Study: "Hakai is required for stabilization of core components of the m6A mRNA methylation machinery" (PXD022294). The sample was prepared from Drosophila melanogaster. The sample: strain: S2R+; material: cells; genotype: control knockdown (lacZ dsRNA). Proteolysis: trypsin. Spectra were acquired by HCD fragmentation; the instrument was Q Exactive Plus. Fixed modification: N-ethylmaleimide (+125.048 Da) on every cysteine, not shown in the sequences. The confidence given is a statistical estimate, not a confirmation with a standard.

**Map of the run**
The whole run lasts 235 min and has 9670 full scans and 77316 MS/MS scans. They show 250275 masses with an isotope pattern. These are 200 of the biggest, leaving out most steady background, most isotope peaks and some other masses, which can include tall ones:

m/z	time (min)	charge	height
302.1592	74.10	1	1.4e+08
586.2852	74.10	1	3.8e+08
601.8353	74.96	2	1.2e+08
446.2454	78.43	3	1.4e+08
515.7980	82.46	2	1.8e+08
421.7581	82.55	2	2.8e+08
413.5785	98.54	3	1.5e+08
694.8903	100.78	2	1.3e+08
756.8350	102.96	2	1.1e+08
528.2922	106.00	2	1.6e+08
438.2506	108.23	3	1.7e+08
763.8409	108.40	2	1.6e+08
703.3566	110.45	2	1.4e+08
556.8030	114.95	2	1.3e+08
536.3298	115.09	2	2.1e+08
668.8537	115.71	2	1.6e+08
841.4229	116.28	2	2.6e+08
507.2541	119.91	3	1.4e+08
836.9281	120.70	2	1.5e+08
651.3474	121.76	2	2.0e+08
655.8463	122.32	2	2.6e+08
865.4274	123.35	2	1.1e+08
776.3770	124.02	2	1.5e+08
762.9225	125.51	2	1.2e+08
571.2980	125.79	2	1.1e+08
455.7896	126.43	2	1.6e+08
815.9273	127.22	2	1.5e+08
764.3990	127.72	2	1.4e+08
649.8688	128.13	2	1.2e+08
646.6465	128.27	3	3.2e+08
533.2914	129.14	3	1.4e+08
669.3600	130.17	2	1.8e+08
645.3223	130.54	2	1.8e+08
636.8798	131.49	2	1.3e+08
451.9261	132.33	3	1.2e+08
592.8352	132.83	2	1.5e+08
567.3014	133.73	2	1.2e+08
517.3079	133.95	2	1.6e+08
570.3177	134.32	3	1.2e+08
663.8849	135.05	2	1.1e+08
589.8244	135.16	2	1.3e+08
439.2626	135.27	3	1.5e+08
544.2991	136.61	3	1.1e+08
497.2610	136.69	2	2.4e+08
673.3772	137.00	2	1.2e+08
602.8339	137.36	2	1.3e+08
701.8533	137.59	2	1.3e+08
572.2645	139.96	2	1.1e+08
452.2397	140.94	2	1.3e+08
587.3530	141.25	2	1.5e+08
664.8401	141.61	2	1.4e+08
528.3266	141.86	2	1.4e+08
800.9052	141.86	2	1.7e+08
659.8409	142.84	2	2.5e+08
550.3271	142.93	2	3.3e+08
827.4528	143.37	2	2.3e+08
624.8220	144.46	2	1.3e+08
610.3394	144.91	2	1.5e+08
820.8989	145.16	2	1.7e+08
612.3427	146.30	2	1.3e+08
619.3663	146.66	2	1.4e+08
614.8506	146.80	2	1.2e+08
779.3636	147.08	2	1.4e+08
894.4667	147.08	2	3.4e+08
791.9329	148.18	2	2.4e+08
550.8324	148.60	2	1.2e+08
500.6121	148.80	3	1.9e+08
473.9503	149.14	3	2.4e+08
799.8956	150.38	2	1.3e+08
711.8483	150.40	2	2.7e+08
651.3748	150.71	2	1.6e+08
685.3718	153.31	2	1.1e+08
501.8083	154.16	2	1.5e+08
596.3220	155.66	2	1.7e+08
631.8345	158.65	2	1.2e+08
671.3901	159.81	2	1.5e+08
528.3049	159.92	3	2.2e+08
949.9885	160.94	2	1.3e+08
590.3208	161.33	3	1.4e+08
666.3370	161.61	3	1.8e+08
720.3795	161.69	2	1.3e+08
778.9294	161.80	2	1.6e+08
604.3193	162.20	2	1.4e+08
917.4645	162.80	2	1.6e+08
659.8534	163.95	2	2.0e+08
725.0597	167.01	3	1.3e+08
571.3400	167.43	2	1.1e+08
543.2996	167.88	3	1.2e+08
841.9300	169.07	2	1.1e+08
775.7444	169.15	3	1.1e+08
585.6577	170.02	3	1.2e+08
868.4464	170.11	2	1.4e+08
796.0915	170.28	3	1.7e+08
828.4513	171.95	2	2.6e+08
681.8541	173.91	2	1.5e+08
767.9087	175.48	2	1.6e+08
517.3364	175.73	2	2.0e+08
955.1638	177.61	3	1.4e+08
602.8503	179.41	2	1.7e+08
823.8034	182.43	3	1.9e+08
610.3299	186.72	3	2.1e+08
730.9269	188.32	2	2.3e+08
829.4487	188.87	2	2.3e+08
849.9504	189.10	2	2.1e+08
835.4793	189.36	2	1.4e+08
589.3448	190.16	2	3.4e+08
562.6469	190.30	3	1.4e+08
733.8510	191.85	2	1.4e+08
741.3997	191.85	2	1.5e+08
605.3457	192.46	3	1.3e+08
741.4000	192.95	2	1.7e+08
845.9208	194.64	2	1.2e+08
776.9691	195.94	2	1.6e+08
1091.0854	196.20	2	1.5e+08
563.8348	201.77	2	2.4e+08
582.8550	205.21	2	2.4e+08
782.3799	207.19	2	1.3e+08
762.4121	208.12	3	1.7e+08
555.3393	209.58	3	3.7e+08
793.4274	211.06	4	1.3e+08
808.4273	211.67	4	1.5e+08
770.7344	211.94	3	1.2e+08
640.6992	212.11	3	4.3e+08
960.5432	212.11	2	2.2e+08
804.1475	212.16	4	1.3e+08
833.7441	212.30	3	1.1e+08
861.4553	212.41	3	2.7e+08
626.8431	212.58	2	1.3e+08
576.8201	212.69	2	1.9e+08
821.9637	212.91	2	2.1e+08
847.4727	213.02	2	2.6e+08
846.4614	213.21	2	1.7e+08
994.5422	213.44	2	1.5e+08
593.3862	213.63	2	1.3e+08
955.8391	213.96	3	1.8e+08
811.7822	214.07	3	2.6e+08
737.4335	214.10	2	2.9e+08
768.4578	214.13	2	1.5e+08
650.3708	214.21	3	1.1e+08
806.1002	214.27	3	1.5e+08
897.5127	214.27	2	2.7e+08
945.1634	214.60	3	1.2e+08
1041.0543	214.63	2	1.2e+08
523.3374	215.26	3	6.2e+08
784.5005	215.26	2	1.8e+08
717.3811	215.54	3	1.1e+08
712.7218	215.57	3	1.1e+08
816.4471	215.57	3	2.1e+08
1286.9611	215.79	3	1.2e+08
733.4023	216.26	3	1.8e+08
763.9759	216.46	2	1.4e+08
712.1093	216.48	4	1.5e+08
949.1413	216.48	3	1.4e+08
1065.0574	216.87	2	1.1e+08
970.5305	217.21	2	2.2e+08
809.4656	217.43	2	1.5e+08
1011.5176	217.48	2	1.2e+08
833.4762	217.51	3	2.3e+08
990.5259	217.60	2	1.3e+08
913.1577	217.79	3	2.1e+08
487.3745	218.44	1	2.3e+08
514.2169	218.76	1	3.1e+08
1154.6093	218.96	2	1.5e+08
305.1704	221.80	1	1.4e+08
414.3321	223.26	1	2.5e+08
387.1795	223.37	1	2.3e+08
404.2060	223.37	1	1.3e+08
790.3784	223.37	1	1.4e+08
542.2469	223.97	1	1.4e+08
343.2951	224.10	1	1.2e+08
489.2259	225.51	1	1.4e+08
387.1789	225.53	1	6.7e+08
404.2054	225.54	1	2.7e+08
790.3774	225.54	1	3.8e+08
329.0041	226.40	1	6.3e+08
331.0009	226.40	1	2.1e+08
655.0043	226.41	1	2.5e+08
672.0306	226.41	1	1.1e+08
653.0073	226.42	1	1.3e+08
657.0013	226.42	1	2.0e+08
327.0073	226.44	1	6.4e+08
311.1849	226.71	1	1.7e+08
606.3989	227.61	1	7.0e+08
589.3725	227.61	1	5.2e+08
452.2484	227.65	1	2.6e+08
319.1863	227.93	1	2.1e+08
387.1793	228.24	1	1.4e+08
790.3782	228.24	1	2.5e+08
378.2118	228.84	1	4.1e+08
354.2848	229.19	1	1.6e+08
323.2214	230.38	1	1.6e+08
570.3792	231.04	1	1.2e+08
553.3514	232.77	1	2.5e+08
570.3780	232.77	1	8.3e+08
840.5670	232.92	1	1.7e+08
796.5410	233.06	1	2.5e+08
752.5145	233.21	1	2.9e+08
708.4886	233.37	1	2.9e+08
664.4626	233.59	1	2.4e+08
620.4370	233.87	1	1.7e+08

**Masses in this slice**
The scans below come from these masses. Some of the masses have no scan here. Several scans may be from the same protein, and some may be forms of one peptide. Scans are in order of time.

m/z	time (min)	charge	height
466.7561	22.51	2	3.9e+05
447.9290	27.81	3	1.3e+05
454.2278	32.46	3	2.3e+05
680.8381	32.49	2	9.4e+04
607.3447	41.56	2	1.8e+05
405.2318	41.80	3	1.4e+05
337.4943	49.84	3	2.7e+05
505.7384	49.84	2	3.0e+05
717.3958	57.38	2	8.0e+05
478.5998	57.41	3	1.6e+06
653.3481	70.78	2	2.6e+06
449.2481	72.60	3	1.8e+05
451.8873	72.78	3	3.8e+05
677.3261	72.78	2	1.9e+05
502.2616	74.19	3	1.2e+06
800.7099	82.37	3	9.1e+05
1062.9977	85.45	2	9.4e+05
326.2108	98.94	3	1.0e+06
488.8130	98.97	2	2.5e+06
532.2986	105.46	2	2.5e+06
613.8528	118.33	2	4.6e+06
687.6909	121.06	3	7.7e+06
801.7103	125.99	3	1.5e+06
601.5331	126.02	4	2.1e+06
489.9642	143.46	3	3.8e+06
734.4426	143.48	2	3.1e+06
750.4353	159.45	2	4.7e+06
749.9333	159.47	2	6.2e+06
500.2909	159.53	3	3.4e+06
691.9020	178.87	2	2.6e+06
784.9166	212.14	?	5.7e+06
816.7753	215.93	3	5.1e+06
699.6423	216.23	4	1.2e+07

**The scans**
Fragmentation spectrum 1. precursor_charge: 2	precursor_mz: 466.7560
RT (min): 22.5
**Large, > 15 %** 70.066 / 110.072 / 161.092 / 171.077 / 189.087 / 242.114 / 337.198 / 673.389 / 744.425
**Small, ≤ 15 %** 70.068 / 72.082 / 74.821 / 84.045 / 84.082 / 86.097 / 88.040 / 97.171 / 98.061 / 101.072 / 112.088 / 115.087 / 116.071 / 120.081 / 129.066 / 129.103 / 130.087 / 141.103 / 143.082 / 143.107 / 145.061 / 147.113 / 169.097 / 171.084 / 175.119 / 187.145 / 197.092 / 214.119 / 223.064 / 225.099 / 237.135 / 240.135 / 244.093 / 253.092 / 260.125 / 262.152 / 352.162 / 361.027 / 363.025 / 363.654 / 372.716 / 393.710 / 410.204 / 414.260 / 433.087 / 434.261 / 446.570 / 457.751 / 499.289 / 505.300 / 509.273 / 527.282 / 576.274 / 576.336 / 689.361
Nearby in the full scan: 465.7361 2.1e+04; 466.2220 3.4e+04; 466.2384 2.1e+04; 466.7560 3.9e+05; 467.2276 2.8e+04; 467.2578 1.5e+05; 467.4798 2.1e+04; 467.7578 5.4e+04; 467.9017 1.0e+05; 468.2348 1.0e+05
Marked peaks: [(70.066, "immonium P"), (72.082, "immonium V"), (84.082, "immonium K-NH3"), (115.087, "int AA-CO"), (129.103, "y1-H2O"), (130.087, "y1-NH3"), (141.103, "int AP-CO"), (143.082, "int AA"), (147.113, "y1"), (161.092, "a2"), (169.097, "int AP"), (171.077, "b2-H2O"), (189.087, "b2"), (240.135, "int APA"), (242.114, "b3-H2O"), (260.125, "b3"), (337.198, "y7++"), (372.716, "y8++"), (410.204, "b5-H2O"), (434.261, "y4"), (457.751, "p-H2O++"), (505.300, "y5"), (527.282, "int PAASTV"), (576.336, "y6"), (673.389, "y7"), (744.425, "y8")]
What it could be: {"STAPAASTVK": "99%"}

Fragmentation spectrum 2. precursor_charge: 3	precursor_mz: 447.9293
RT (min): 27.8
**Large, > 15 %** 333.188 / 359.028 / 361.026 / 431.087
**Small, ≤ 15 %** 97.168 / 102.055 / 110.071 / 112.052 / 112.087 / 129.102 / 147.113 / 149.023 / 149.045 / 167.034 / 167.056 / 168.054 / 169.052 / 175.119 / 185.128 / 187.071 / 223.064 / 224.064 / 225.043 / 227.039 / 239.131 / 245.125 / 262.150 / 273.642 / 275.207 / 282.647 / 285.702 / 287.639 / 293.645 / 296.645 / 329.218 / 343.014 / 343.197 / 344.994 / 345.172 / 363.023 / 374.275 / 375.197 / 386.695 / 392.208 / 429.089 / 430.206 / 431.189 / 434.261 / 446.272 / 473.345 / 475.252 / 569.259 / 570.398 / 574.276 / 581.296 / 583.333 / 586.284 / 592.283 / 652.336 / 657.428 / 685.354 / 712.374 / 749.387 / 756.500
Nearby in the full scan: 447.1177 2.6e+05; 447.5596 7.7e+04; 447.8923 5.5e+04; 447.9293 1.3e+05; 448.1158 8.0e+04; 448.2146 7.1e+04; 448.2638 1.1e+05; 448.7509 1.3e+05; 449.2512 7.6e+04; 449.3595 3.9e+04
Marked peaks: [(102.055, "immonium E"), (129.102, "y1-H2O"), (147.113, "y1"), (275.207, "y2"), (285.702, "y5++"), (293.645, "b5++"), (329.218, "y6++"), (374.275, "y3"), (386.695, "b7++"), (473.345, "y4"), (569.259, "b5-NH3"), (570.398, "y5"), (586.284, "b5"), (657.428, "y6"), (685.354, "b6"), (756.500, "y7")]
What it could be: {"KEEAQVSPVVKK": "90%"}

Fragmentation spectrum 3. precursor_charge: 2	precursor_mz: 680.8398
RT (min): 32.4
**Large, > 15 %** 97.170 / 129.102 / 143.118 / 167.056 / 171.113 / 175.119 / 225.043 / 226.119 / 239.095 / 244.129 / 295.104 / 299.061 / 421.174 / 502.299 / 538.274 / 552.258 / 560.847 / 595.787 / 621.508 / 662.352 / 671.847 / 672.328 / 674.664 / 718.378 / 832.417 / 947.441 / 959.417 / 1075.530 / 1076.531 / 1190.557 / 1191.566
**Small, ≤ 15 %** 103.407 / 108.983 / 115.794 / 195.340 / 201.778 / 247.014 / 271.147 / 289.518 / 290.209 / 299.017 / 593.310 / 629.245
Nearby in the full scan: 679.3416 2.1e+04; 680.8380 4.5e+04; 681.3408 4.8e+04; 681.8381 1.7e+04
Marked peaks: [(143.118, "a2"), (171.113, "b2"), (175.119, "y1"), (502.299, "y4"), (538.274, "y9++"), (595.787, "y10++"), (672.328, "p-NH3++"), (718.378, "y6"), (832.417, "y7"), (947.441, "y8"), (1075.530, "y9"), (1076.531, "y9 13C"), (1190.557, "y10"), (1191.566, "y10 13C")]
What it could be: {"AVDKDNSEEVVR": "99%"}

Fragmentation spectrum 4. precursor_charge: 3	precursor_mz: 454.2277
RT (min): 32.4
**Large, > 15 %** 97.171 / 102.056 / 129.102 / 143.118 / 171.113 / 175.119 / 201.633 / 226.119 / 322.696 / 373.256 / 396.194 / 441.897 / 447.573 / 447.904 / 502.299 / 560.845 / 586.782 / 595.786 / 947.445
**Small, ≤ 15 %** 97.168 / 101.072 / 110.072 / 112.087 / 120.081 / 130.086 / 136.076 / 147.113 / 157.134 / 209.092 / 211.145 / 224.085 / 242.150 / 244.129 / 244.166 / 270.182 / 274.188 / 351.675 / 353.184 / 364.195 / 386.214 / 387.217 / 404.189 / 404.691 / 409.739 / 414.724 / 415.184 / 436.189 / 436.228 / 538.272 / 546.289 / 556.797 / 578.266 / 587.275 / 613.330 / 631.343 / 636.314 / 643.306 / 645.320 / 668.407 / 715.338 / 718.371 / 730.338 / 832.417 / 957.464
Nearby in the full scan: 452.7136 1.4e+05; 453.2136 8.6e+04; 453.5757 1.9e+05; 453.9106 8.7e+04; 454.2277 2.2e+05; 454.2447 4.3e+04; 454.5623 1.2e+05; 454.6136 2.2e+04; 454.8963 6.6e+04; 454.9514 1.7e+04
The same neutral mass as scan 3, in a different charge state and at about the same time. Shared peaks include that scan's b2, y1, y4, y6, y7, y8, y9++ and y10++.
Marked peaks: [(102.056, "immonium E"), (112.087, "immonium R-NH3"), (143.118, "a2"), (171.113, "b2"), (175.119, "y1"), (244.129, "int DK"), (274.188, "y2"), (373.256, "y3"), (502.299, "y4"), (538.272, "y9++"), (586.782, "y10-H2O++"), (587.275, "y10-NH3++"), (595.786, "y10++"), (613.330, "y5-H2O"), (631.343, "y5"), (636.314, "y11-H2O++"), (643.306, "b6"), (645.320, "y11++"), (718.371, "y6"), (730.338, "b7"), (832.417, "y7"), (947.445, "y8")]
What it could be: {"AVDKDNSEEVVR": "99%"}

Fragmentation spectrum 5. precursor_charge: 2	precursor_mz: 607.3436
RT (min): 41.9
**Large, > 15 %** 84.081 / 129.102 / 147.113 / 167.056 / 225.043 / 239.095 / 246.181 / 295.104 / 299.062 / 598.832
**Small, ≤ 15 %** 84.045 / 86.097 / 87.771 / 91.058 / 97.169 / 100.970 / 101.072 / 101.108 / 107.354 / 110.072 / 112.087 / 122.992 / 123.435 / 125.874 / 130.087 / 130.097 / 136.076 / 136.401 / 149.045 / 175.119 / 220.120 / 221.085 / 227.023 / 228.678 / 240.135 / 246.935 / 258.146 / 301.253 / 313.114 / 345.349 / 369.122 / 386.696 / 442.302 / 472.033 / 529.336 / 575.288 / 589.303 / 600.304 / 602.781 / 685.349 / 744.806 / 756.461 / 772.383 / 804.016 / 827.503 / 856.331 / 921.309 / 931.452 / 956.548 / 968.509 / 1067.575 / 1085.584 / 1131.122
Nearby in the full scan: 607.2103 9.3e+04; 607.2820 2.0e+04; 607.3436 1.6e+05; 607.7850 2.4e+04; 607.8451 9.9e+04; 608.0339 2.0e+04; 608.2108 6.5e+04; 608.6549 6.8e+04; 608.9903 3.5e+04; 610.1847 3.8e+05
Compared with scan 2, this peptide measures about 128.09 Da lighter. The peaks in common include that scan's b6, b7++ and y1. Shifted by that mass: scan 2's y3 to 246.181 (y2 here), y5 to 442.302 (y4 here), y6 to 529.336 (y5 here).
Marked peaks: [(84.045, "immonium E-H2O"), (84.081, "immonium K-NH3"), (101.072, "immonium Q"), (101.108, "a1"), (129.102, "y1-H2O"), (130.087, "y1-NH3"), (147.113, "y1"), (240.135, "b2-H2O"), (246.181, "y2"), (258.146, "b2"), (386.696, "b7++"), (442.302, "y4"), (529.336, "y5"), (598.832, "p-NH3++"), (685.349, "b6"), (756.461, "y7"), (772.383, "b7"), (827.503, "y8"), (956.548, "y9"), (968.509, "b9"), (1067.575, "b10"), (1085.584, "y10")]
What it could be: {"KEEAQVSPVVK": "99%"}

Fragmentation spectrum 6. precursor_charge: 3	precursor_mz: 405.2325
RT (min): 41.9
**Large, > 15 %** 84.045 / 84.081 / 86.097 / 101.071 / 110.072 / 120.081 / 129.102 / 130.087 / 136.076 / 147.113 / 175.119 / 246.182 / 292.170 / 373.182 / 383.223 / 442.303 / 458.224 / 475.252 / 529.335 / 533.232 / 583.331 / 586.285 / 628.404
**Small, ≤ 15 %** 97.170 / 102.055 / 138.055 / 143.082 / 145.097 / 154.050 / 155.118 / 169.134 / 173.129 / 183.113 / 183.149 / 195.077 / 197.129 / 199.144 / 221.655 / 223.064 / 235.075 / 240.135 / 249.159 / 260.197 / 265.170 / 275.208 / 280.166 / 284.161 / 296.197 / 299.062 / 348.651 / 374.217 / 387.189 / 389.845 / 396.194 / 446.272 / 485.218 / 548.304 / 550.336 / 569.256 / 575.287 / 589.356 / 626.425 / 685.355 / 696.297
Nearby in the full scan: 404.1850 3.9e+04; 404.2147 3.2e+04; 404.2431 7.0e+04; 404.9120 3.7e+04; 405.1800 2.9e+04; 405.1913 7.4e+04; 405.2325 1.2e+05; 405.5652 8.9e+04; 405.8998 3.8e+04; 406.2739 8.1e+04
The same neutral mass as scan 5, at another charge and at about the same time. The peaks in common include that scan's b6, y1, y2, y4 and y5.
Marked peaks: [(84.045, "immonium E-H2O"), (84.081, "immonium K-NH3"), (101.071, "immonium Q"), (102.055, "immonium E"), (129.102, "y1-H2O"), (130.087, "y1-NH3"), (147.113, "y1"), (173.129, "y3++"), (221.655, "y4++"), (240.135, "b2-H2O"), (246.182, "y2"), (265.170, "y5++"), (284.161, "int VSP"), (296.197, "int PVV"), (387.189, "b3"), (442.303, "y4"), (458.224, "b4"), (529.335, "y5"), (569.256, "b5-NH3"), (586.285, "b5"), (628.404, "y6"), (685.355, "b6")]
What it could be: {"KEEAQVSPVVK": "99%"}

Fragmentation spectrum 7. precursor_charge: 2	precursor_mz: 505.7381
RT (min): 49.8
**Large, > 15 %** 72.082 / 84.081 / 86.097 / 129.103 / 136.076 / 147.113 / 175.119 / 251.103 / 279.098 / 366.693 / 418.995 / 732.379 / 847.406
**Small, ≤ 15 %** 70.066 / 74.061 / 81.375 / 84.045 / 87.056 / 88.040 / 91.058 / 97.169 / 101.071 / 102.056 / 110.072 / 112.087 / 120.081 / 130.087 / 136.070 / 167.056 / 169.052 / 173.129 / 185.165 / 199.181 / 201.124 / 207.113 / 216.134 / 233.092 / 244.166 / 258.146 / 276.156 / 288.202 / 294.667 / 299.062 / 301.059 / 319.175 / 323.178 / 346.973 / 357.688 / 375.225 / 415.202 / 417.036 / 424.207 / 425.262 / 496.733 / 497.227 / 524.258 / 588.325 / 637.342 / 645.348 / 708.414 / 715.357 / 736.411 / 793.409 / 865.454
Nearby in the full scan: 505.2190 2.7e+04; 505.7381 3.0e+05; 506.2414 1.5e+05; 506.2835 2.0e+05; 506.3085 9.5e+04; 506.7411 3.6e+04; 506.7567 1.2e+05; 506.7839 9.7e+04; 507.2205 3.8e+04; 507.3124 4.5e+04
Marked peaks: [(86.097, "immonium L/I"), (88.040, "immonium D"), (110.072, "immonium H"), (112.087, "immonium R-NH3"), (136.076, "immonium Y"), (175.119, "y1"), (251.103, "a2"), (279.098, "b2"), (288.202, "y2"), (294.667, "y4++"), (323.178, "y5++"), (357.688, "y6-H2O++"), (366.693, "y6++"), (415.202, "y7-H2O++"), (424.207, "y7++"), (425.262, "y3"), (496.733, "p-H2O++"), (497.227, "p-NH3++"), (588.325, "y4"), (645.348, "y5"), (715.357, "y6-NH3"), (732.379, "y6"), (847.406, "y7")]
What it could be: {"YDSGYHLR": "99%"}

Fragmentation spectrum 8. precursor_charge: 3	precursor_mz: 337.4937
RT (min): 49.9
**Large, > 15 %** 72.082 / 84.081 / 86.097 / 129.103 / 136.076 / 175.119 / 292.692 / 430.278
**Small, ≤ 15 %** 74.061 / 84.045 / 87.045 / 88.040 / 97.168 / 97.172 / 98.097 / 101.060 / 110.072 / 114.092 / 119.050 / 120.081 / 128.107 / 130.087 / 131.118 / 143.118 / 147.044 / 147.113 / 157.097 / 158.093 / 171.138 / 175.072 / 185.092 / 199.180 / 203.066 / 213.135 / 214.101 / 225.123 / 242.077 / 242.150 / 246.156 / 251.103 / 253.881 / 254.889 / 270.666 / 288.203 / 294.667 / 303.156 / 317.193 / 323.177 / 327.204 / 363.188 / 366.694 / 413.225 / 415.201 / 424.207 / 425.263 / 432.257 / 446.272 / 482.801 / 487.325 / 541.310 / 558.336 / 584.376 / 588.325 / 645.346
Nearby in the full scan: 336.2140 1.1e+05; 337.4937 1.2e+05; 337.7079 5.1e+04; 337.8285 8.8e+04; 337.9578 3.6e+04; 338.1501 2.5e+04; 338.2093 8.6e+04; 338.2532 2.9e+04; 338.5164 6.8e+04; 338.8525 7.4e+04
The same neutral mass as scan 7, at another charge and at about the same time. The peaks in common include that scan's y2, y3, y4, y4++, y5, y5++, y6++ and y7++.
Marked peaks: [(86.097, "immonium L/I"), (88.040, "immonium D"), (110.072, "immonium H"), (136.076, "immonium Y"), (158.093, "y1-NH3"), (175.072, "int DS-CO"), (175.119, "y1"), (203.066, "int DS"), (213.135, "y3++"), (251.103, "a2"), (288.203, "y2"), (294.667, "y4++"), (323.177, "y5++"), (366.694, "y6++"), (415.201, "y7-H2O++"), (424.207, "y7++"), (425.263, "y3"), (588.325, "y4"), (645.346, "y5")]
What it could be: {"YDSGYHLR": "99%"}

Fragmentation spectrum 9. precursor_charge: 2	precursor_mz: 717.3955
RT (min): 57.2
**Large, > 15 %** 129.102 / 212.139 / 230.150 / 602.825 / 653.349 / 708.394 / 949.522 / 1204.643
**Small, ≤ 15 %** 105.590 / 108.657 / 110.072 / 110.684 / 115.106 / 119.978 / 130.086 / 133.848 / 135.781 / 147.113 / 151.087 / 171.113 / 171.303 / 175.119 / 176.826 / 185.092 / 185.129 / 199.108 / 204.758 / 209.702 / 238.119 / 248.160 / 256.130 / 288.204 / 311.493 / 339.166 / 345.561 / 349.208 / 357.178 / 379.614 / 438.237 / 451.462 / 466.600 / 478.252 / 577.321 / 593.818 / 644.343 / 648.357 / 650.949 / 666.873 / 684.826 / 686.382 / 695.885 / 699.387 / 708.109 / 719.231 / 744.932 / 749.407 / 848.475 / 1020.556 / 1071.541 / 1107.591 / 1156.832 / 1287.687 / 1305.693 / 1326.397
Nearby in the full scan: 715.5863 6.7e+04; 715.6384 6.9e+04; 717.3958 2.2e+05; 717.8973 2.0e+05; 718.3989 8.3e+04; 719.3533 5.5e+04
Marked peaks: [(129.102, "y1-H2O"), (130.086, "y1-NH3"), (147.113, "y1"), (171.113, "int AV"), (185.092, "int PS"), (199.108, "int TP"), (212.139, "b2-H2O"), (230.150, "b2"), (238.119, "int PSA-H2O"), (248.160, "y2"), (256.130, "int PSA"), (349.208, "y3"), (357.178, "int TPSA"), (478.252, "y4"), (577.321, "y5"), (593.818, "b12++"), (602.825, "y12++"), (644.343, "b13++"), (648.357, "y6"), (653.349, "y13++"), (708.394, "p-H2O++"), (749.407, "y7"), (848.475, "y8"), (949.522, "y9"), (1020.556, "y10"), (1107.591, "y11"), (1204.643, "y12"), (1287.687, "b13"), (1305.693, "y13")]
What it could be: {"KTPSATVTAVETTK": "99%"}

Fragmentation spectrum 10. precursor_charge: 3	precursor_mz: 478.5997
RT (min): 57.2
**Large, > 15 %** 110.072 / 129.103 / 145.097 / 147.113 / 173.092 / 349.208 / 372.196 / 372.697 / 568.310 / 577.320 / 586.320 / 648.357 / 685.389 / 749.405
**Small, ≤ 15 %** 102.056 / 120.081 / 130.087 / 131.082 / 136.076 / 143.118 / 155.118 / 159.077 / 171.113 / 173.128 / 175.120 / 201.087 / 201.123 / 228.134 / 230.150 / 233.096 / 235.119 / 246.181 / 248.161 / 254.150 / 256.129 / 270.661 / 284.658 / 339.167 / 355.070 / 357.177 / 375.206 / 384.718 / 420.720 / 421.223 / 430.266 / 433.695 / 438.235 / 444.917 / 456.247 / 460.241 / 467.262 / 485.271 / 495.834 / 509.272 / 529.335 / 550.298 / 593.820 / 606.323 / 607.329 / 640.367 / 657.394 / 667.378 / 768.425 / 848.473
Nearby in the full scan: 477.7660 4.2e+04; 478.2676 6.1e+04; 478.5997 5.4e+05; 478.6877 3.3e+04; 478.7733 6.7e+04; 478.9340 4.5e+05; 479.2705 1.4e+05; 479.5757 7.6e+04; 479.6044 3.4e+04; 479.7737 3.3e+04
Same neutral mass as scan 9, in a different charge state and at about the same time. The peaks in common include scan 9's b12++, y1, y2, y3, y5, y6, y7 and y8.
Marked peaks: [(102.056, "immonium E"), (129.103, "y1-H2O"), (130.087, "y1-NH3"), (131.082, "int SA-CO"), (143.118, "int AV-CO"), (145.097, "int AT-CO"), (147.113, "y1"), (159.077, "int SA"), (171.113, "int AV"), (173.092, "int AT"), (173.128, "int TV-CO"), (201.123, "int TV"), (230.150, "b2"), (248.161, "y2"), (256.129, "int PSA"), (284.658, "b6-H2O++"), (349.208, "y3"), (357.177, "int TPSA"), (375.206, "y7++"), (384.718, "b8-H2O++"), (456.247, "int PSATV"), (460.241, "y4-H2O"), (467.262, "b5-H2O"), (485.271, "b5"), (568.310, "b6-H2O"), (577.320, "y5"), (586.320, "b6"), (593.820, "b12++"), (648.357, "y6"), (657.394, "a7"), (667.378, "b7-H2O"), (685.389, "b7"), (749.405, "y7"), (768.425, "b8-H2O"), (848.473, "y8")]
What it could be: {"KTPSATVTAVETTK": "99%"}

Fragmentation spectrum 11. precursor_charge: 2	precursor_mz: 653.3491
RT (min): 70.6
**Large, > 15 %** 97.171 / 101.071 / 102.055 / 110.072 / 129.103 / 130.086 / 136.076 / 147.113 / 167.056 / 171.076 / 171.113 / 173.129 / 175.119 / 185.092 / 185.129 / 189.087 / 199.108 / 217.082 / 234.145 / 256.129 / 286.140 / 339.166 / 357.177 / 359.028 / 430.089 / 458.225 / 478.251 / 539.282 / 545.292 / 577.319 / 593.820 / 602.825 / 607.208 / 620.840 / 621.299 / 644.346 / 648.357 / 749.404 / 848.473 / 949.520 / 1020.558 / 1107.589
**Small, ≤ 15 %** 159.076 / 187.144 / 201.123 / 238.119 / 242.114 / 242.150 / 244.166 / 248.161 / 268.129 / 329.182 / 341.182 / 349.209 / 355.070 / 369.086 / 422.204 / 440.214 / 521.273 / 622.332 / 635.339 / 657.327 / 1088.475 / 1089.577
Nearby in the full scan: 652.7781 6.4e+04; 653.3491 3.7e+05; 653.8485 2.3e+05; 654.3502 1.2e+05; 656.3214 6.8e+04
Against scan 9, this peptide measures about 128.09 Da lighter. The peaks in common include scan 9's y5, y6, y7, y8, y9, y10, y11 and y12++.
Marked peaks: [(102.055, "immonium E"), (129.103, "y1-H2O"), (130.086, "y1-NH3"), (147.113, "y1"), (159.076, "int SA"), (171.113, "a2"), (173.129, "int TV-CO"), (185.092, "int PS"), (199.108, "b2"), (201.123, "int TV"), (238.119, "int PSA-H2O"), (248.161, "y2"), (256.129, "int PSA"), (268.129, "b3-H2O"), (286.140, "b3"), (329.182, "a4"), (339.166, "b4-H2O"), (349.209, "y3"), (357.177, "b4"), (440.214, "b5-H2O"), (458.225, "b5"), (478.251, "y4"), (539.282, "b6-H2O"), (545.292, "y11-H2O++"), (577.319, "y5"), (593.820, "y12-H2O++"), (602.825, "y12++"), (644.346, "p-H2O++"), (648.357, "y6"), (749.404, "y7"), (848.473, "y8"), (949.520, "y9"), (1020.558, "y10"), (1089.577, "y11-H2O"), (1107.589, "y11")]
What it could be: {"TPSATVTAVETTK": "99%"}

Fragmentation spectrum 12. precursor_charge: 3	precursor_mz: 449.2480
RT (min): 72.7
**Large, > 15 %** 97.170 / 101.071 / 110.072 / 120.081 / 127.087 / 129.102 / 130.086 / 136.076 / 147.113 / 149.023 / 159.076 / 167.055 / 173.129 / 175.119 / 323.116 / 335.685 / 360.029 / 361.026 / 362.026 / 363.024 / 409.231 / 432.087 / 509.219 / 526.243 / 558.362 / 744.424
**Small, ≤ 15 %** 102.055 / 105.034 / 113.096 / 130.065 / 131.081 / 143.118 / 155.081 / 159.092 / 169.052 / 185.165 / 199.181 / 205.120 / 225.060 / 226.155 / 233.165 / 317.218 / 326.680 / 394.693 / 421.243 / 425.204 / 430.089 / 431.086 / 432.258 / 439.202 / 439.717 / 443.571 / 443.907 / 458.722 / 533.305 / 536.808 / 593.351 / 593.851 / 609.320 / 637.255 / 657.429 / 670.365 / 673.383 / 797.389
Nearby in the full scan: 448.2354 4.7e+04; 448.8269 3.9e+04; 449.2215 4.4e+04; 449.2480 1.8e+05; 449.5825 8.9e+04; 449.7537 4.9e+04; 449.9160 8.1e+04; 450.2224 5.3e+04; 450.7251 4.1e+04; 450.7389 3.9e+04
Marked peaks: [(101.071, "immonium Q"), (102.055, "immonium E"), (110.072, "immonium H"), (129.102, "y1-H2O"), (130.086, "y1-NH3"), (136.076, "immonium Y"), (147.113, "y1"), (317.218, "y3"), (394.693, "b6++"), (443.571, "p-NH3+++"), (443.907, "p-NH3+++ 13C"), (509.219, "b4-NH3"), (526.243, "b4"), (558.362, "y5"), (609.320, "y10++"), (657.429, "y6")]
What it could be: {"KMEHYVLQAVK": "99%"}

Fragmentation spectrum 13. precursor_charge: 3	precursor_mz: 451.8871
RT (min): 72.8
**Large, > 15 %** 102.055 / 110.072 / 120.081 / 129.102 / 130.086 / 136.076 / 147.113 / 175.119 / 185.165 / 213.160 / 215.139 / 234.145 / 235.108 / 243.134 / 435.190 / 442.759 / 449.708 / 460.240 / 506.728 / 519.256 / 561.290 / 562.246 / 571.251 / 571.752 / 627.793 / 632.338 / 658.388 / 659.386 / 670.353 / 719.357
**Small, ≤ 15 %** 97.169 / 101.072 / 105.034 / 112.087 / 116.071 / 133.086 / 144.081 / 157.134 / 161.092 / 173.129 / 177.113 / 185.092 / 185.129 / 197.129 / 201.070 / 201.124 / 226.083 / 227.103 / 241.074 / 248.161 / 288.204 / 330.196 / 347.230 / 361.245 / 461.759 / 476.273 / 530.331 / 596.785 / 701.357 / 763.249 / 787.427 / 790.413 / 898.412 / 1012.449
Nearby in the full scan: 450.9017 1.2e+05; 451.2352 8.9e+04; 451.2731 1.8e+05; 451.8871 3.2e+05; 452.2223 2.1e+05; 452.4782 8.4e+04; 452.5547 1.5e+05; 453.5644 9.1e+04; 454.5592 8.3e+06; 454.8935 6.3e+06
Marked peaks: [(102.055, "immonium E"), (110.072, "immonium H"), (116.071, "y2-NH3++"), (129.102, "y1-H2O"), (130.086, "y1-NH3"), (147.113, "y1"), (185.165, "a2"), (213.160, "b2"), (248.161, "y2"), (361.245, "y3"), (449.708, "y7++"), (476.273, "y4"), (506.728, "y8++"), (562.246, "y9-H2O++"), (571.251, "y9++"), (571.752, "y9++ 13C"), (627.793, "y10++"), (670.353, "y6"), (898.412, "y7"), (1012.449, "y8")]
What it could be: {"VIENCGHDLTK": "99%"}
Probably co-isolated: KGFGELSATPESK (3+, m/z 450.90): y2 234.145, y4 460.240, b5 519.256, y5 561.290, b6 632.338, y7 719.357, b8 790.413

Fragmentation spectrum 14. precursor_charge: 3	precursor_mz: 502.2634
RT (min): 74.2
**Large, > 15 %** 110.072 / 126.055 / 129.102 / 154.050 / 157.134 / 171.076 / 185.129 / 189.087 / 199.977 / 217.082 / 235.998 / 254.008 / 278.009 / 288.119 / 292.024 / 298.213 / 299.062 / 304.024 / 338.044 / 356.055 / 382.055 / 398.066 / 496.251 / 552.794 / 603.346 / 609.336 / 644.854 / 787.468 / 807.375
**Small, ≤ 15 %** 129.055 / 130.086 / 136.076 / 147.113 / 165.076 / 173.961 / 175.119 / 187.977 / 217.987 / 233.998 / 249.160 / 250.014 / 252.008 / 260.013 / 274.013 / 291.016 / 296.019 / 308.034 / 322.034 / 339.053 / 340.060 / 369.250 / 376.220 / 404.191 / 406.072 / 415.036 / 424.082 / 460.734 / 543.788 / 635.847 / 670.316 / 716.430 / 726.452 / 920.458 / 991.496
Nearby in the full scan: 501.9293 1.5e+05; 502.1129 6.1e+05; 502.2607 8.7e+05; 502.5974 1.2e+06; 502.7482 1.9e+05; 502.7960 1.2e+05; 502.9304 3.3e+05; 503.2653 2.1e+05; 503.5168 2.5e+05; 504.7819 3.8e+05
Marked peaks: [(110.072, "immonium H"), (129.102, "y1-H2O"), (130.086, "y1-NH3"), (147.113, "y1"), (157.134, "int AL-CO"), (185.129, "int AL"), (189.087, "a2"), (217.082, "b2"), (288.119, "b3"), (298.213, "int ALL"), (369.250, "int ALLA"), (404.191, "y6++"), (460.734, "y7++"), (496.251, "y8++"), (543.788, "y9-H2O++"), (552.794, "y9++"), (609.336, "y10++"), (635.847, "y11-H2O++"), (644.854, "y11++"), (670.316, "y5"), (807.375, "y6"), (920.458, "y7"), (991.496, "y8")]
What it could be: {"SEALLALHEEQHK": "99%"}

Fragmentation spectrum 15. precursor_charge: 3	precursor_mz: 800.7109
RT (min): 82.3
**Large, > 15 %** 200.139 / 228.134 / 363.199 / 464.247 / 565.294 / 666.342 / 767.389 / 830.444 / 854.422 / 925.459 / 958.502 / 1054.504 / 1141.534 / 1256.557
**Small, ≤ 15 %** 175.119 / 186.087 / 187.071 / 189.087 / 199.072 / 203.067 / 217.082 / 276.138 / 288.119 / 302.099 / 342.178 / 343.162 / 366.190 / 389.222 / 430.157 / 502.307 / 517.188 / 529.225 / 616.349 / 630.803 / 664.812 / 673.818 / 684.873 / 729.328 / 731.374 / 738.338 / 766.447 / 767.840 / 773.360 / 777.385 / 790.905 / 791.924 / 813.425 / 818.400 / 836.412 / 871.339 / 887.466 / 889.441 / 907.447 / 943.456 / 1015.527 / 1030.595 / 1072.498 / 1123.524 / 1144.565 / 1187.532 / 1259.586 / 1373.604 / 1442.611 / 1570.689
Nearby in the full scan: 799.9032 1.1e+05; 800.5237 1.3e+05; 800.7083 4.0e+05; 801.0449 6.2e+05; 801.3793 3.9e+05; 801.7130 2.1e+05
Marked peaks: [(175.119, "y1"), (186.087, "int GAG"), (187.071, "int GE"), (189.087, "int ST"), (199.072, "int SE-H2O"), (200.139, "int LN-CO"), (203.067, "int DS"), (217.082, "int SE"), (228.134, "int LN"), (276.138, "b2"), (288.119, "int SEA"), (302.099, "int GED"), (343.162, "int LND"), (363.199, "y3"), (366.190, "b6++"), (389.222, "b3"), (464.247, "y4"), (502.307, "b4"), (565.294, "y5"), (616.349, "b5"), (664.812, "b13-H2O++"), (666.342, "y6"), (673.818, "b13++"), (729.328, "b14-H2O++"), (731.374, "b6"), (738.338, "b14++"), (766.447, "b7-CH4SO"), (767.389, "y7"), (813.425, "b7-NH3"), (830.444, "b7"), (836.412, "y8-H2O"), (854.422, "y8"), (887.466, "b8"), (907.447, "y9-H2O"), (925.459, "y9"), (958.502, "b9"), (1015.527, "b10"), (1054.504, "y10"), (1123.524, "y11-H2O"), (1141.534, "y11"), (1144.565, "b11"), (1256.557, "y12"), (1259.586, "b12"), (1570.689, "y16")]
What it could be: {"M(+15.99)KLLNDVGAGEDSEASTTTTTSR": "99%"}

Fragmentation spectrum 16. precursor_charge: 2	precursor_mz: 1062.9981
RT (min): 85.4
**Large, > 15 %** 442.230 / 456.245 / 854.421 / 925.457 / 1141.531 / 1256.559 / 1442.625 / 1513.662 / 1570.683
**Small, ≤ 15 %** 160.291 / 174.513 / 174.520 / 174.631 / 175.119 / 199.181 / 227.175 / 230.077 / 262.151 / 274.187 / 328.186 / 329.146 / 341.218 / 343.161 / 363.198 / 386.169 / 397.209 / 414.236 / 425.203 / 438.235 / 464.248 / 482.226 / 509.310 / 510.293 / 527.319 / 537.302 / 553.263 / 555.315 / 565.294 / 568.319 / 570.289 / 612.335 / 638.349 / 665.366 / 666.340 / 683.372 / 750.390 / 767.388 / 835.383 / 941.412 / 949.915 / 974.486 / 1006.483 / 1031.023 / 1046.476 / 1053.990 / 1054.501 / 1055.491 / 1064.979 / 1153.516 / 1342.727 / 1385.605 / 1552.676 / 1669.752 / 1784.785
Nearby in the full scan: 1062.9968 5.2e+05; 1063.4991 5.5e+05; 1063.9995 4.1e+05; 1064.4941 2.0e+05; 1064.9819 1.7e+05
Compared with scan 15, the neutral mass is about 275.13 Da lighter. The peaks in common include scan 15's y6, y7, y8, y9, y10, y11, y12 and y16. Moved by the same mass: that scan's b4 to 227.175 (b2 here), b5 to 341.218 (b3 here), b6 to 456.245 (b4 here), b7 to 555.315 (b5 here), b8 to 612.335 (b6 here).
Marked peaks: [(175.119, "y1"), (199.181, "a2"), (227.175, "b2"), (230.077, "int ND"), (262.151, "y2"), (329.146, "int NDV"), (341.218, "b3"), (343.161, "int LND"), (363.198, "y3"), (386.169, "int NDVG"), (438.235, "b4-H2O"), (442.230, "int LNDV"), (456.245, "b4"), (464.248, "y4"), (527.319, "a5"), (537.302, "b5-H2O"), (555.315, "b5"), (565.294, "y5"), (612.335, "b6"), (665.366, "b7-H2O"), (666.340, "y6"), (683.372, "b7"), (767.388, "y7"), (835.383, "y17++"), (854.421, "y8"), (925.457, "y9"), (949.915, "y19++"), (1053.990, "p-H2O++"), (1054.501, "y10"), (1141.531, "y11"), (1256.559, "y12"), (1385.605, "y13"), (1442.625, "y14"), (1513.662, "y15"), (1552.676, "y16-H2O"), (1570.683, "y16"), (1669.752, "y17"), (1784.785, "y18")]
What it could be: {"LLNDVGAGEDSEASTTTTTSR": "99%"}

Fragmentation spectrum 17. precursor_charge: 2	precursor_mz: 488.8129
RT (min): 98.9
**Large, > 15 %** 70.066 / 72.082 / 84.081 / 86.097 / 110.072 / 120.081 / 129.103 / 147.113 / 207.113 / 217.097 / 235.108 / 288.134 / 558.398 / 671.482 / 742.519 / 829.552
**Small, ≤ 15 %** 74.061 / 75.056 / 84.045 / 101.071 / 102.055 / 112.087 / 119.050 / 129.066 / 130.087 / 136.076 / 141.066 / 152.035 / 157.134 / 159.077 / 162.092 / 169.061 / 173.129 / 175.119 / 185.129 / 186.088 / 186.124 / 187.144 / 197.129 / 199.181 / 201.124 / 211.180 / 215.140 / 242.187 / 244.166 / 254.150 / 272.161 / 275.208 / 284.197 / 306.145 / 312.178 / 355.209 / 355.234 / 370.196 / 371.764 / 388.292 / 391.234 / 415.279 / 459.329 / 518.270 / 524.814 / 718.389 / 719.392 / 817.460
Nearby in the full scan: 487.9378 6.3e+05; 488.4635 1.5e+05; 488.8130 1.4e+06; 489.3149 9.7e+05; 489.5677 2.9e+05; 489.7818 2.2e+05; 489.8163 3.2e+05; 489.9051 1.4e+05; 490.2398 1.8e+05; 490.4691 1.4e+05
Marked peaks: [(72.082, "immonium V"), (84.081, "immonium K-NH3"), (86.097, "immonium L/I"), (120.081, "immonium F"), (129.103, "y1-H2O"), (130.087, "y1-NH3"), (141.066, "int SA-H2O"), (147.113, "y1"), (157.134, "int AL-CO"), (159.077, "int SA"), (185.129, "int AL"), (207.113, "a2"), (217.097, "b2-H2O"), (235.108, "b2"), (242.187, "int LK"), (254.150, "int SAL-H2O"), (272.161, "int SAL"), (275.208, "y2"), (284.197, "int ALV"), (288.134, "b3-H2O"), (306.145, "b3"), (355.234, "int ALVA"), (371.764, "y7++"), (388.292, "y3"), (415.279, "y8++"), (459.329, "y4"), (558.398, "y5"), (671.482, "y6"), (742.519, "y7"), (829.552, "y8")]
What it could be: {"FSALVALKK": "99%"}

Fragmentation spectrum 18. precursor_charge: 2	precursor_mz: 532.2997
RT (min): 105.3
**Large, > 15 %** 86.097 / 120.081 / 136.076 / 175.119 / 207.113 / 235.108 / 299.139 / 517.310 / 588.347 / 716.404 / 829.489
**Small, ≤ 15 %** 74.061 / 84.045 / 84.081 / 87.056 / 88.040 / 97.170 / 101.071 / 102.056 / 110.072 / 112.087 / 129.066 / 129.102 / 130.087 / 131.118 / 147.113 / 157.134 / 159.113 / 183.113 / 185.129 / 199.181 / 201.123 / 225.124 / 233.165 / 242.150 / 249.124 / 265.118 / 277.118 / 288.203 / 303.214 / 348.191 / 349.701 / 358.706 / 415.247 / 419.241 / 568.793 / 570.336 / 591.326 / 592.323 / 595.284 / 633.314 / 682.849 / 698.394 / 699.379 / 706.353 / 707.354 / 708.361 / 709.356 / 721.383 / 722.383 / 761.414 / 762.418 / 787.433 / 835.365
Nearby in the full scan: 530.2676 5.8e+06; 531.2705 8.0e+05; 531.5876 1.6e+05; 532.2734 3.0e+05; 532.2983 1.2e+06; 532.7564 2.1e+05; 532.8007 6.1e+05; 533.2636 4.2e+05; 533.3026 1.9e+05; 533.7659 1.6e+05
Marked peaks: [(74.061, "immonium T"), (84.045, "immonium Q-NH3"), (86.097, "immonium L/I"), (101.071, "immonium Q"), (112.087, "immonium R-NH3"), (120.081, "immonium F"), (175.119, "y1"), (207.113, "a2"), (235.108, "b2"), (242.150, "int IQ"), (288.203, "y2"), (348.191, "b3"), (349.701, "y6-H2O++"), (358.706, "y6++"), (415.247, "y7++"), (517.310, "y4"), (570.336, "y5-H2O"), (588.347, "y5"), (698.394, "y6-H2O"), (699.379, "y6-NH3"), (716.404, "y6"), (829.489, "y7")]
What it could be: {"SFIQATQLR": "99%"}

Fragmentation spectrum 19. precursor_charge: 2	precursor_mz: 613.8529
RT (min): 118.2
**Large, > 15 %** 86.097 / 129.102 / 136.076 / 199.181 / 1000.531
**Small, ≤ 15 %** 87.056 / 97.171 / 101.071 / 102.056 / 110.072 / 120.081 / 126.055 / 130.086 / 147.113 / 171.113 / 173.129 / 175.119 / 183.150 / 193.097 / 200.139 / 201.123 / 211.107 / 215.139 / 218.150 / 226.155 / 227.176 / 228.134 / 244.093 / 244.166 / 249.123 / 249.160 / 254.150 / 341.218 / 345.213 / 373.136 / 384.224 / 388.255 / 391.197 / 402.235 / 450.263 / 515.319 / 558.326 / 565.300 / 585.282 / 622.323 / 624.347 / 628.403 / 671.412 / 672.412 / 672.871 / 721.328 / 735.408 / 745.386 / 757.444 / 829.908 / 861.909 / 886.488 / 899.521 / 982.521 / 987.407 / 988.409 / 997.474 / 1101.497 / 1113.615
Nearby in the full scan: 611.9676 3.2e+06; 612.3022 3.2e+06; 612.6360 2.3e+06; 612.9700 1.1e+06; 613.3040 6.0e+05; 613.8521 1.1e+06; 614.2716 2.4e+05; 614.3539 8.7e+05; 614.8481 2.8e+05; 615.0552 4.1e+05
Marked peaks: [(86.097, "immonium L/I"), (87.056, "immonium N"), (102.056, "immonium E"), (129.102, "y1-H2O"), (130.086, "y1-NH3"), (147.113, "y1"), (171.113, "int LG"), (199.181, "a2"), (200.139, "int LN-CO"), (226.155, "y2-H2O"), (227.176, "b2"), (228.134, "int LN"), (244.093, "int NE"), (244.166, "y2"), (249.160, "y5-H2O++"), (341.218, "b3"), (345.213, "y3"), (373.136, "int NEE"), (384.224, "y4-H2O"), (402.235, "y4"), (515.319, "y5"), (628.403, "y6"), (757.444, "y7"), (886.488, "y8"), (982.521, "y9-H2O"), (1000.531, "y9"), (1113.615, "y10")]
What it could be: {"ILNEEILGTPK": "99%"}

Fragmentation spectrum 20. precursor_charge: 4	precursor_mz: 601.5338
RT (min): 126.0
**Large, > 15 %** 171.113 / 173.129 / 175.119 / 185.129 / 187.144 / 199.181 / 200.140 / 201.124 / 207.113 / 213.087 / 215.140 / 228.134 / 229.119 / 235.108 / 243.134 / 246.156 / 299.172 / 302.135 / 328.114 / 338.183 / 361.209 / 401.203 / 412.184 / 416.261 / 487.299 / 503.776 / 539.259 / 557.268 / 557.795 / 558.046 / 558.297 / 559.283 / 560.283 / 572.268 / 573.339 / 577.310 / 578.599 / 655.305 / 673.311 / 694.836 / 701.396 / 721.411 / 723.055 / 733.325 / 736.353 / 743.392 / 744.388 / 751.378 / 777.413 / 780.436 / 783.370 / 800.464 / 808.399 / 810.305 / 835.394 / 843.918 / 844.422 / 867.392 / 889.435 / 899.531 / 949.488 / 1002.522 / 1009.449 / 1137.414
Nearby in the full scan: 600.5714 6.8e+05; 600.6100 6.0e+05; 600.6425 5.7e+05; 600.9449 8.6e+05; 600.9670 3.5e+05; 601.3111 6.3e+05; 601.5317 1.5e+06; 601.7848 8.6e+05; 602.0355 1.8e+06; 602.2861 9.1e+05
Marked peaks: [(173.129, "a2"), (175.119, "y1"), (201.124, "b2"), (328.114, "int DPD"), (338.183, "b3"), (361.209, "y6++"), (487.299, "y4"), (503.776, "y9++"), (577.310, "y10++"), (721.411, "y6"), (810.305, "b6"), (1137.414, "b9")]
What it could be: {"TVHECDPDDIFGVEPHPSKR": "90%"}

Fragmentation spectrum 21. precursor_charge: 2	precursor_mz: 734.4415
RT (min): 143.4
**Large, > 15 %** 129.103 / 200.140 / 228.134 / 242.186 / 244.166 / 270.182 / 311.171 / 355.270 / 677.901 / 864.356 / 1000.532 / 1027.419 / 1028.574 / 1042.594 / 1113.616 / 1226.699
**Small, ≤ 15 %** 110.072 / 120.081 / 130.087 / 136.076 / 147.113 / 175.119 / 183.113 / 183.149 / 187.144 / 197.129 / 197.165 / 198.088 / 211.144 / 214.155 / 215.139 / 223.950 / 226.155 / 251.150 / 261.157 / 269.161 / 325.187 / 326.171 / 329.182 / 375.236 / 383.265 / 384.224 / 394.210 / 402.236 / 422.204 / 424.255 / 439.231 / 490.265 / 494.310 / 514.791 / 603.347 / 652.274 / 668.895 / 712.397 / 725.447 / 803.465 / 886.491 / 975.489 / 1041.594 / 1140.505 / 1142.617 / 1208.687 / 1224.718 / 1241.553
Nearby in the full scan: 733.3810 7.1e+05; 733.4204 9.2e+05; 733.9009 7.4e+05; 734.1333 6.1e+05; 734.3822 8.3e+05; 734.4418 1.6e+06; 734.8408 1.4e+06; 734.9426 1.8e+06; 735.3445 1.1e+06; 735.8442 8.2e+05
Against scan 19, this peptide measures about 241.18 Da heavier. Shared peaks include scan 19's y1, y2, y4, y8, y9 and y10.
Marked peaks: [(129.103, "y1-H2O"), (130.087, "y1-NH3"), (147.113, "y1"), (226.155, "y2-H2O"), (242.186, "b2"), (244.166, "y2"), (355.270, "b3"), (384.224, "y4-H2O"), (402.236, "y4"), (668.895, "y12-H2O++"), (677.901, "y12++"), (886.491, "y8"), (1000.532, "y9"), (1113.616, "y10"), (1208.687, "y11-H2O"), (1224.718, "b11"), (1226.699, "y11")]
What it could be: {"IKILNEEILGTPK": "99%"}
Probably co-isolated: NLTLYPDYCNK (2+, m/z 734.84): b2 228.134, y2 261.157, b3 329.182, y4 652.274, y6 864.356, y7 1027.419, y8 1140.505, y9 1241.553

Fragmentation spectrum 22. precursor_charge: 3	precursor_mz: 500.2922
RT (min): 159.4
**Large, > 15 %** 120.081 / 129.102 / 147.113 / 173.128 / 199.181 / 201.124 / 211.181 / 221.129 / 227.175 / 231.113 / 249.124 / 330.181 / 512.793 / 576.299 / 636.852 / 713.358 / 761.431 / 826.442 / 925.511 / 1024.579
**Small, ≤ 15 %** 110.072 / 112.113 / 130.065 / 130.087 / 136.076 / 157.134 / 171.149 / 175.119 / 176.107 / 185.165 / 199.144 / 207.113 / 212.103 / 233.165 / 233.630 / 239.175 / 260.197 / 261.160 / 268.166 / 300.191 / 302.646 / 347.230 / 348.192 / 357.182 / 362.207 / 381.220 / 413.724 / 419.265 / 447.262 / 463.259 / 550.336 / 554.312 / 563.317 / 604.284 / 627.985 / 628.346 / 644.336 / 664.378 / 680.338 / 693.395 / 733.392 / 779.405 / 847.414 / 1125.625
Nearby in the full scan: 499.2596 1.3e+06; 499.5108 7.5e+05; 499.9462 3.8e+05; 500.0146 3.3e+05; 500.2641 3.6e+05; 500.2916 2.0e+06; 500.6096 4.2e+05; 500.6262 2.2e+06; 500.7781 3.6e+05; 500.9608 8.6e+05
Marked peaks: [(110.072, "immonium H"), (120.081, "immonium F"), (129.102, "y1-H2O"), (130.087, "y1-NH3"), (147.113, "y1"), (171.149, "int VV-CO"), (173.128, "int TV-CO"), (199.144, "int VV"), (199.181, "a2"), (201.124, "int TV"), (221.129, "int FT-CO"), (227.175, "b2"), (231.113, "int FT-H2O"), (233.165, "int LF-CO"), (249.124, "int FT"), (260.197, "y2"), (261.160, "int LF"), (300.191, "int TVV"), (330.181, "int FTV-H2O"), (347.230, "y3"), (348.192, "int FTV"), (357.182, "y6++"), (362.207, "int LFT"), (413.724, "y7++"), (447.262, "int FTVV"), (463.259, "y8++"), (512.793, "y9++"), (554.312, "y10-H2O++"), (563.317, "y10++"), (576.299, "y5"), (636.852, "y11++"), (693.395, "y12++"), (713.358, "y6"), (826.442, "y7"), (925.511, "y8"), (1024.579, "y9"), (1125.625, "y10")]
What it could be: {"LLFTVVIHNDSIK": "99%"}

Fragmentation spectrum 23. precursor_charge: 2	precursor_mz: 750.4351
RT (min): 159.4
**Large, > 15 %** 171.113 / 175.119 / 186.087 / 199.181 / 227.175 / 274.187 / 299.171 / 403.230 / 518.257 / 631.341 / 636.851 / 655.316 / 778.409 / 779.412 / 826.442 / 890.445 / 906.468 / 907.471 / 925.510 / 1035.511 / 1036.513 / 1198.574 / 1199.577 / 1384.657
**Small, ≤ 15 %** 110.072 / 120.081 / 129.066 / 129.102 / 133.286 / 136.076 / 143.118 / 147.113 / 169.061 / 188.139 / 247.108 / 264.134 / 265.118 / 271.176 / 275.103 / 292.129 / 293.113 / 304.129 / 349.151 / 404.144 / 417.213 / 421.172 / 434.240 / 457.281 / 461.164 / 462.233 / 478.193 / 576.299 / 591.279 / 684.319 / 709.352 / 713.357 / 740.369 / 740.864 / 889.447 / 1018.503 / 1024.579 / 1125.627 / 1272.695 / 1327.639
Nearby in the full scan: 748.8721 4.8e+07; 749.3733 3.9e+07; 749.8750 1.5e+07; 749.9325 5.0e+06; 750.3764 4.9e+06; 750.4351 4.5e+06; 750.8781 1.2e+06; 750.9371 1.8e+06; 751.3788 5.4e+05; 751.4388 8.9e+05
Marked peaks: [(110.072, "immonium H"), (120.081, "immonium F"), (129.102, "y1-H2O"), (147.113, "y1"), (199.181, "a2"), (227.175, "b2"), (457.281, "b4-H2O"), (576.299, "y5"), (636.851, "y11++"), (713.357, "y6"), (826.442, "y7"), (925.510, "y8"), (1024.579, "y9"), (1125.627, "y10"), (1272.695, "y11")]
What it could be: {"LLFTVVIHNDSIK as its M+1 isotope": "90%"}

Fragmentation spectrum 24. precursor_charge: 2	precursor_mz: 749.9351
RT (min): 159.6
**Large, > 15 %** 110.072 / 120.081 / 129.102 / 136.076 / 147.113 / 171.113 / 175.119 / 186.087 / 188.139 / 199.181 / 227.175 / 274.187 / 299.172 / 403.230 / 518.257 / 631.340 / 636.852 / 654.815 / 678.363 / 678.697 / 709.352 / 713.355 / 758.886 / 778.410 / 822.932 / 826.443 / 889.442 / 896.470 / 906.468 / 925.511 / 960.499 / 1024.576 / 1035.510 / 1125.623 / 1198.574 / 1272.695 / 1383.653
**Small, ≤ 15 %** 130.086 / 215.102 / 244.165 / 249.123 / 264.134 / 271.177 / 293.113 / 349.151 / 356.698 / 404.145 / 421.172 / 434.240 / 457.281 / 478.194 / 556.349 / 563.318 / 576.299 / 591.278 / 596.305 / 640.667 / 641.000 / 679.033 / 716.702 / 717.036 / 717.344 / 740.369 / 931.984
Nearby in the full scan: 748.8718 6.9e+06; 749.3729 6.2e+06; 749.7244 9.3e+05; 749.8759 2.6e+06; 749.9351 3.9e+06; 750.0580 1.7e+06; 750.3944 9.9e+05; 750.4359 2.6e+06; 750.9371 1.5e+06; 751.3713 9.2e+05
Same neutral mass as scan 22, in a different charge state and at about the same time. Recurring here: that scan's y5, y6, y7, y8, y9, y10, y10++ and y11++.
Marked peaks: [(110.072, "immonium H"), (120.081, "immonium F"), (129.102, "y1-H2O"), (130.086, "y1-NH3"), (147.113, "y1"), (199.181, "a2"), (227.175, "b2"), (457.281, "b4-H2O"), (556.349, "b5-H2O"), (563.318, "y10++"), (576.299, "y5"), (636.852, "y11++"), (713.355, "y6"), (826.443, "y7"), (925.511, "y8"), (1024.576, "y9"), (1125.623, "y10"), (1272.695, "y11")]
What it could be: {"LLFTVVIHNDSIK": "99%"}
Probably co-isolated: IGQYEQFLDEVR (2+, m/z 748.87): b2 171.113, y1 175.119, y2 274.187, b3 299.172, y3 403.230, y4 518.257, b5 591.278, y5 631.340, y6 778.410, y7 906.468, y8 1035.510, y9 1198.574, y11 1383.653

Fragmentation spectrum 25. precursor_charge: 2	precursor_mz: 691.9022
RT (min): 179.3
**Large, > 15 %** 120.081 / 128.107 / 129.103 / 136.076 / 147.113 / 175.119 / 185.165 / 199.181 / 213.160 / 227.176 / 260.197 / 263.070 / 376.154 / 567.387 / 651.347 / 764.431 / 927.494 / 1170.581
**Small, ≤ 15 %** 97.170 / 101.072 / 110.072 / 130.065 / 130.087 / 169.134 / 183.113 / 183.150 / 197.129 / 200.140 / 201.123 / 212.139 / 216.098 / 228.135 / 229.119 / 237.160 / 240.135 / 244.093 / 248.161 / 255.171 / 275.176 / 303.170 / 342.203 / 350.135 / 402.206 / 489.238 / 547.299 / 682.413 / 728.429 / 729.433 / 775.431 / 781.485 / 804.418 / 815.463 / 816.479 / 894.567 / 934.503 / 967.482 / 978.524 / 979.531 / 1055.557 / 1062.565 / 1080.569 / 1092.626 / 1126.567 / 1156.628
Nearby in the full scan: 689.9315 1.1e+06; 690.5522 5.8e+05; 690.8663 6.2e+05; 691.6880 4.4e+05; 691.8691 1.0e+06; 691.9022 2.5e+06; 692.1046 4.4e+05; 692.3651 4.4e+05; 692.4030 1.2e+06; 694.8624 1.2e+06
Marked peaks: [(129.103, "y1-H2O"), (130.087, "y1-NH3"), (147.113, "y1"), (199.181, "a2"), (227.176, "b2"), (260.197, "y2"), (342.203, "b3"), (376.154, "int IDM(+15.99)"), (489.238, "b4"), (567.387, "y5"), (682.413, "y6"), (781.485, "y7"), (894.567, "y8"), (1092.626, "y10-CH4SO"), (1156.628, "y10")]
What it could be: {"LIDM(+15.99)LVDPPILK": "99%"}

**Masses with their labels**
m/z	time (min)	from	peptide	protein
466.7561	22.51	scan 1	STAPAASTVK	su(Hw)
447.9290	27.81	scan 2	KEEAQVSPVVKK	su(Hw)
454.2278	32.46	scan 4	AVDKDNSEEVVR	su(Hw)
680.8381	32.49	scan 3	AVDKDNSEEVVR	su(Hw)
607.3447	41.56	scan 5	KEEAQVSPVVK	su(Hw)
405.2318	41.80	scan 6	KEEAQVSPVVK	su(Hw)
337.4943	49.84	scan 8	YDSGYHLR	su(Hw)
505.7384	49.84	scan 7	YDSGYHLR	su(Hw)
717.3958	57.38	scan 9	KTPSATVTAVETTK	su(Hw)
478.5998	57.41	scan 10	KTPSATVTAVETTK	su(Hw)
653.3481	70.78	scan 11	TPSATVTAVETTK	su(Hw)
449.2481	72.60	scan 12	KMEHYVLQAVK	su(Hw)
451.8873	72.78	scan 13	VIENCGHDLTK	su(Hw)
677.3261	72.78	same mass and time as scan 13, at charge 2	VIENCGHDLTK	su(Hw)
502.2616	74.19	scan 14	SEALLALHEEQHK	su(Hw)
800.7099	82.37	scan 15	M(+15.99)KLLNDVGAGEDSEASTTTTTSR	su(Hw)
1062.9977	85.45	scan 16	LLNDVGAGEDSEASTTTTTSR	su(Hw)
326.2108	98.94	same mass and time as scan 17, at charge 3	FSALVALKK	su(Hw)
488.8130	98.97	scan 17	FSALVALKK	su(Hw)
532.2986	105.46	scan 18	SFIQATQLR	su(Hw)
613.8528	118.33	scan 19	ILNEEILGTPK	su(Hw)
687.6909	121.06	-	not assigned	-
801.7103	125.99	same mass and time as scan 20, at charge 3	TVHECDPDDIFGVEPHPSKR	su(Hw)
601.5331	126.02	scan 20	TVHECDPDDIFGVEPHPSKR	su(Hw)
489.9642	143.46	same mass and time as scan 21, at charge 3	IKILNEEILGTPK	su(Hw)
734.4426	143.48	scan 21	IKILNEEILGTPK	su(Hw)
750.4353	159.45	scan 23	LLFTVVIHNDSIK as its M+1 isotope	su(Hw)
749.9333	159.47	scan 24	LLFTVVIHNDSIK	su(Hw)
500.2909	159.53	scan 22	LLFTVVIHNDSIK	su(Hw)
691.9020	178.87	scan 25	LIDM(+15.99)LVDPPILK	su(Hw)
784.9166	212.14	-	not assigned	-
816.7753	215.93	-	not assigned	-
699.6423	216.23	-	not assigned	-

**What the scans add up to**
- Scans 1, 2, 3, 4, 5, 6, 7, 8, 9, 10, 11, 12, 13, 14, 15, 16, 17, 18, 19, 20, 21, 22, 23, 24 and 25: 19 peptides of Zinc finger protein su(Hw) (su(Hw), P08970). These scans cover residues 32-54, 71-83, 92-101, 107-120, 130-140, 244-251, 330-342, 450-458, 505-513, 617-636, 718-729, 775-786, 802-812, 832-844 and 917-928 of its 941 residues.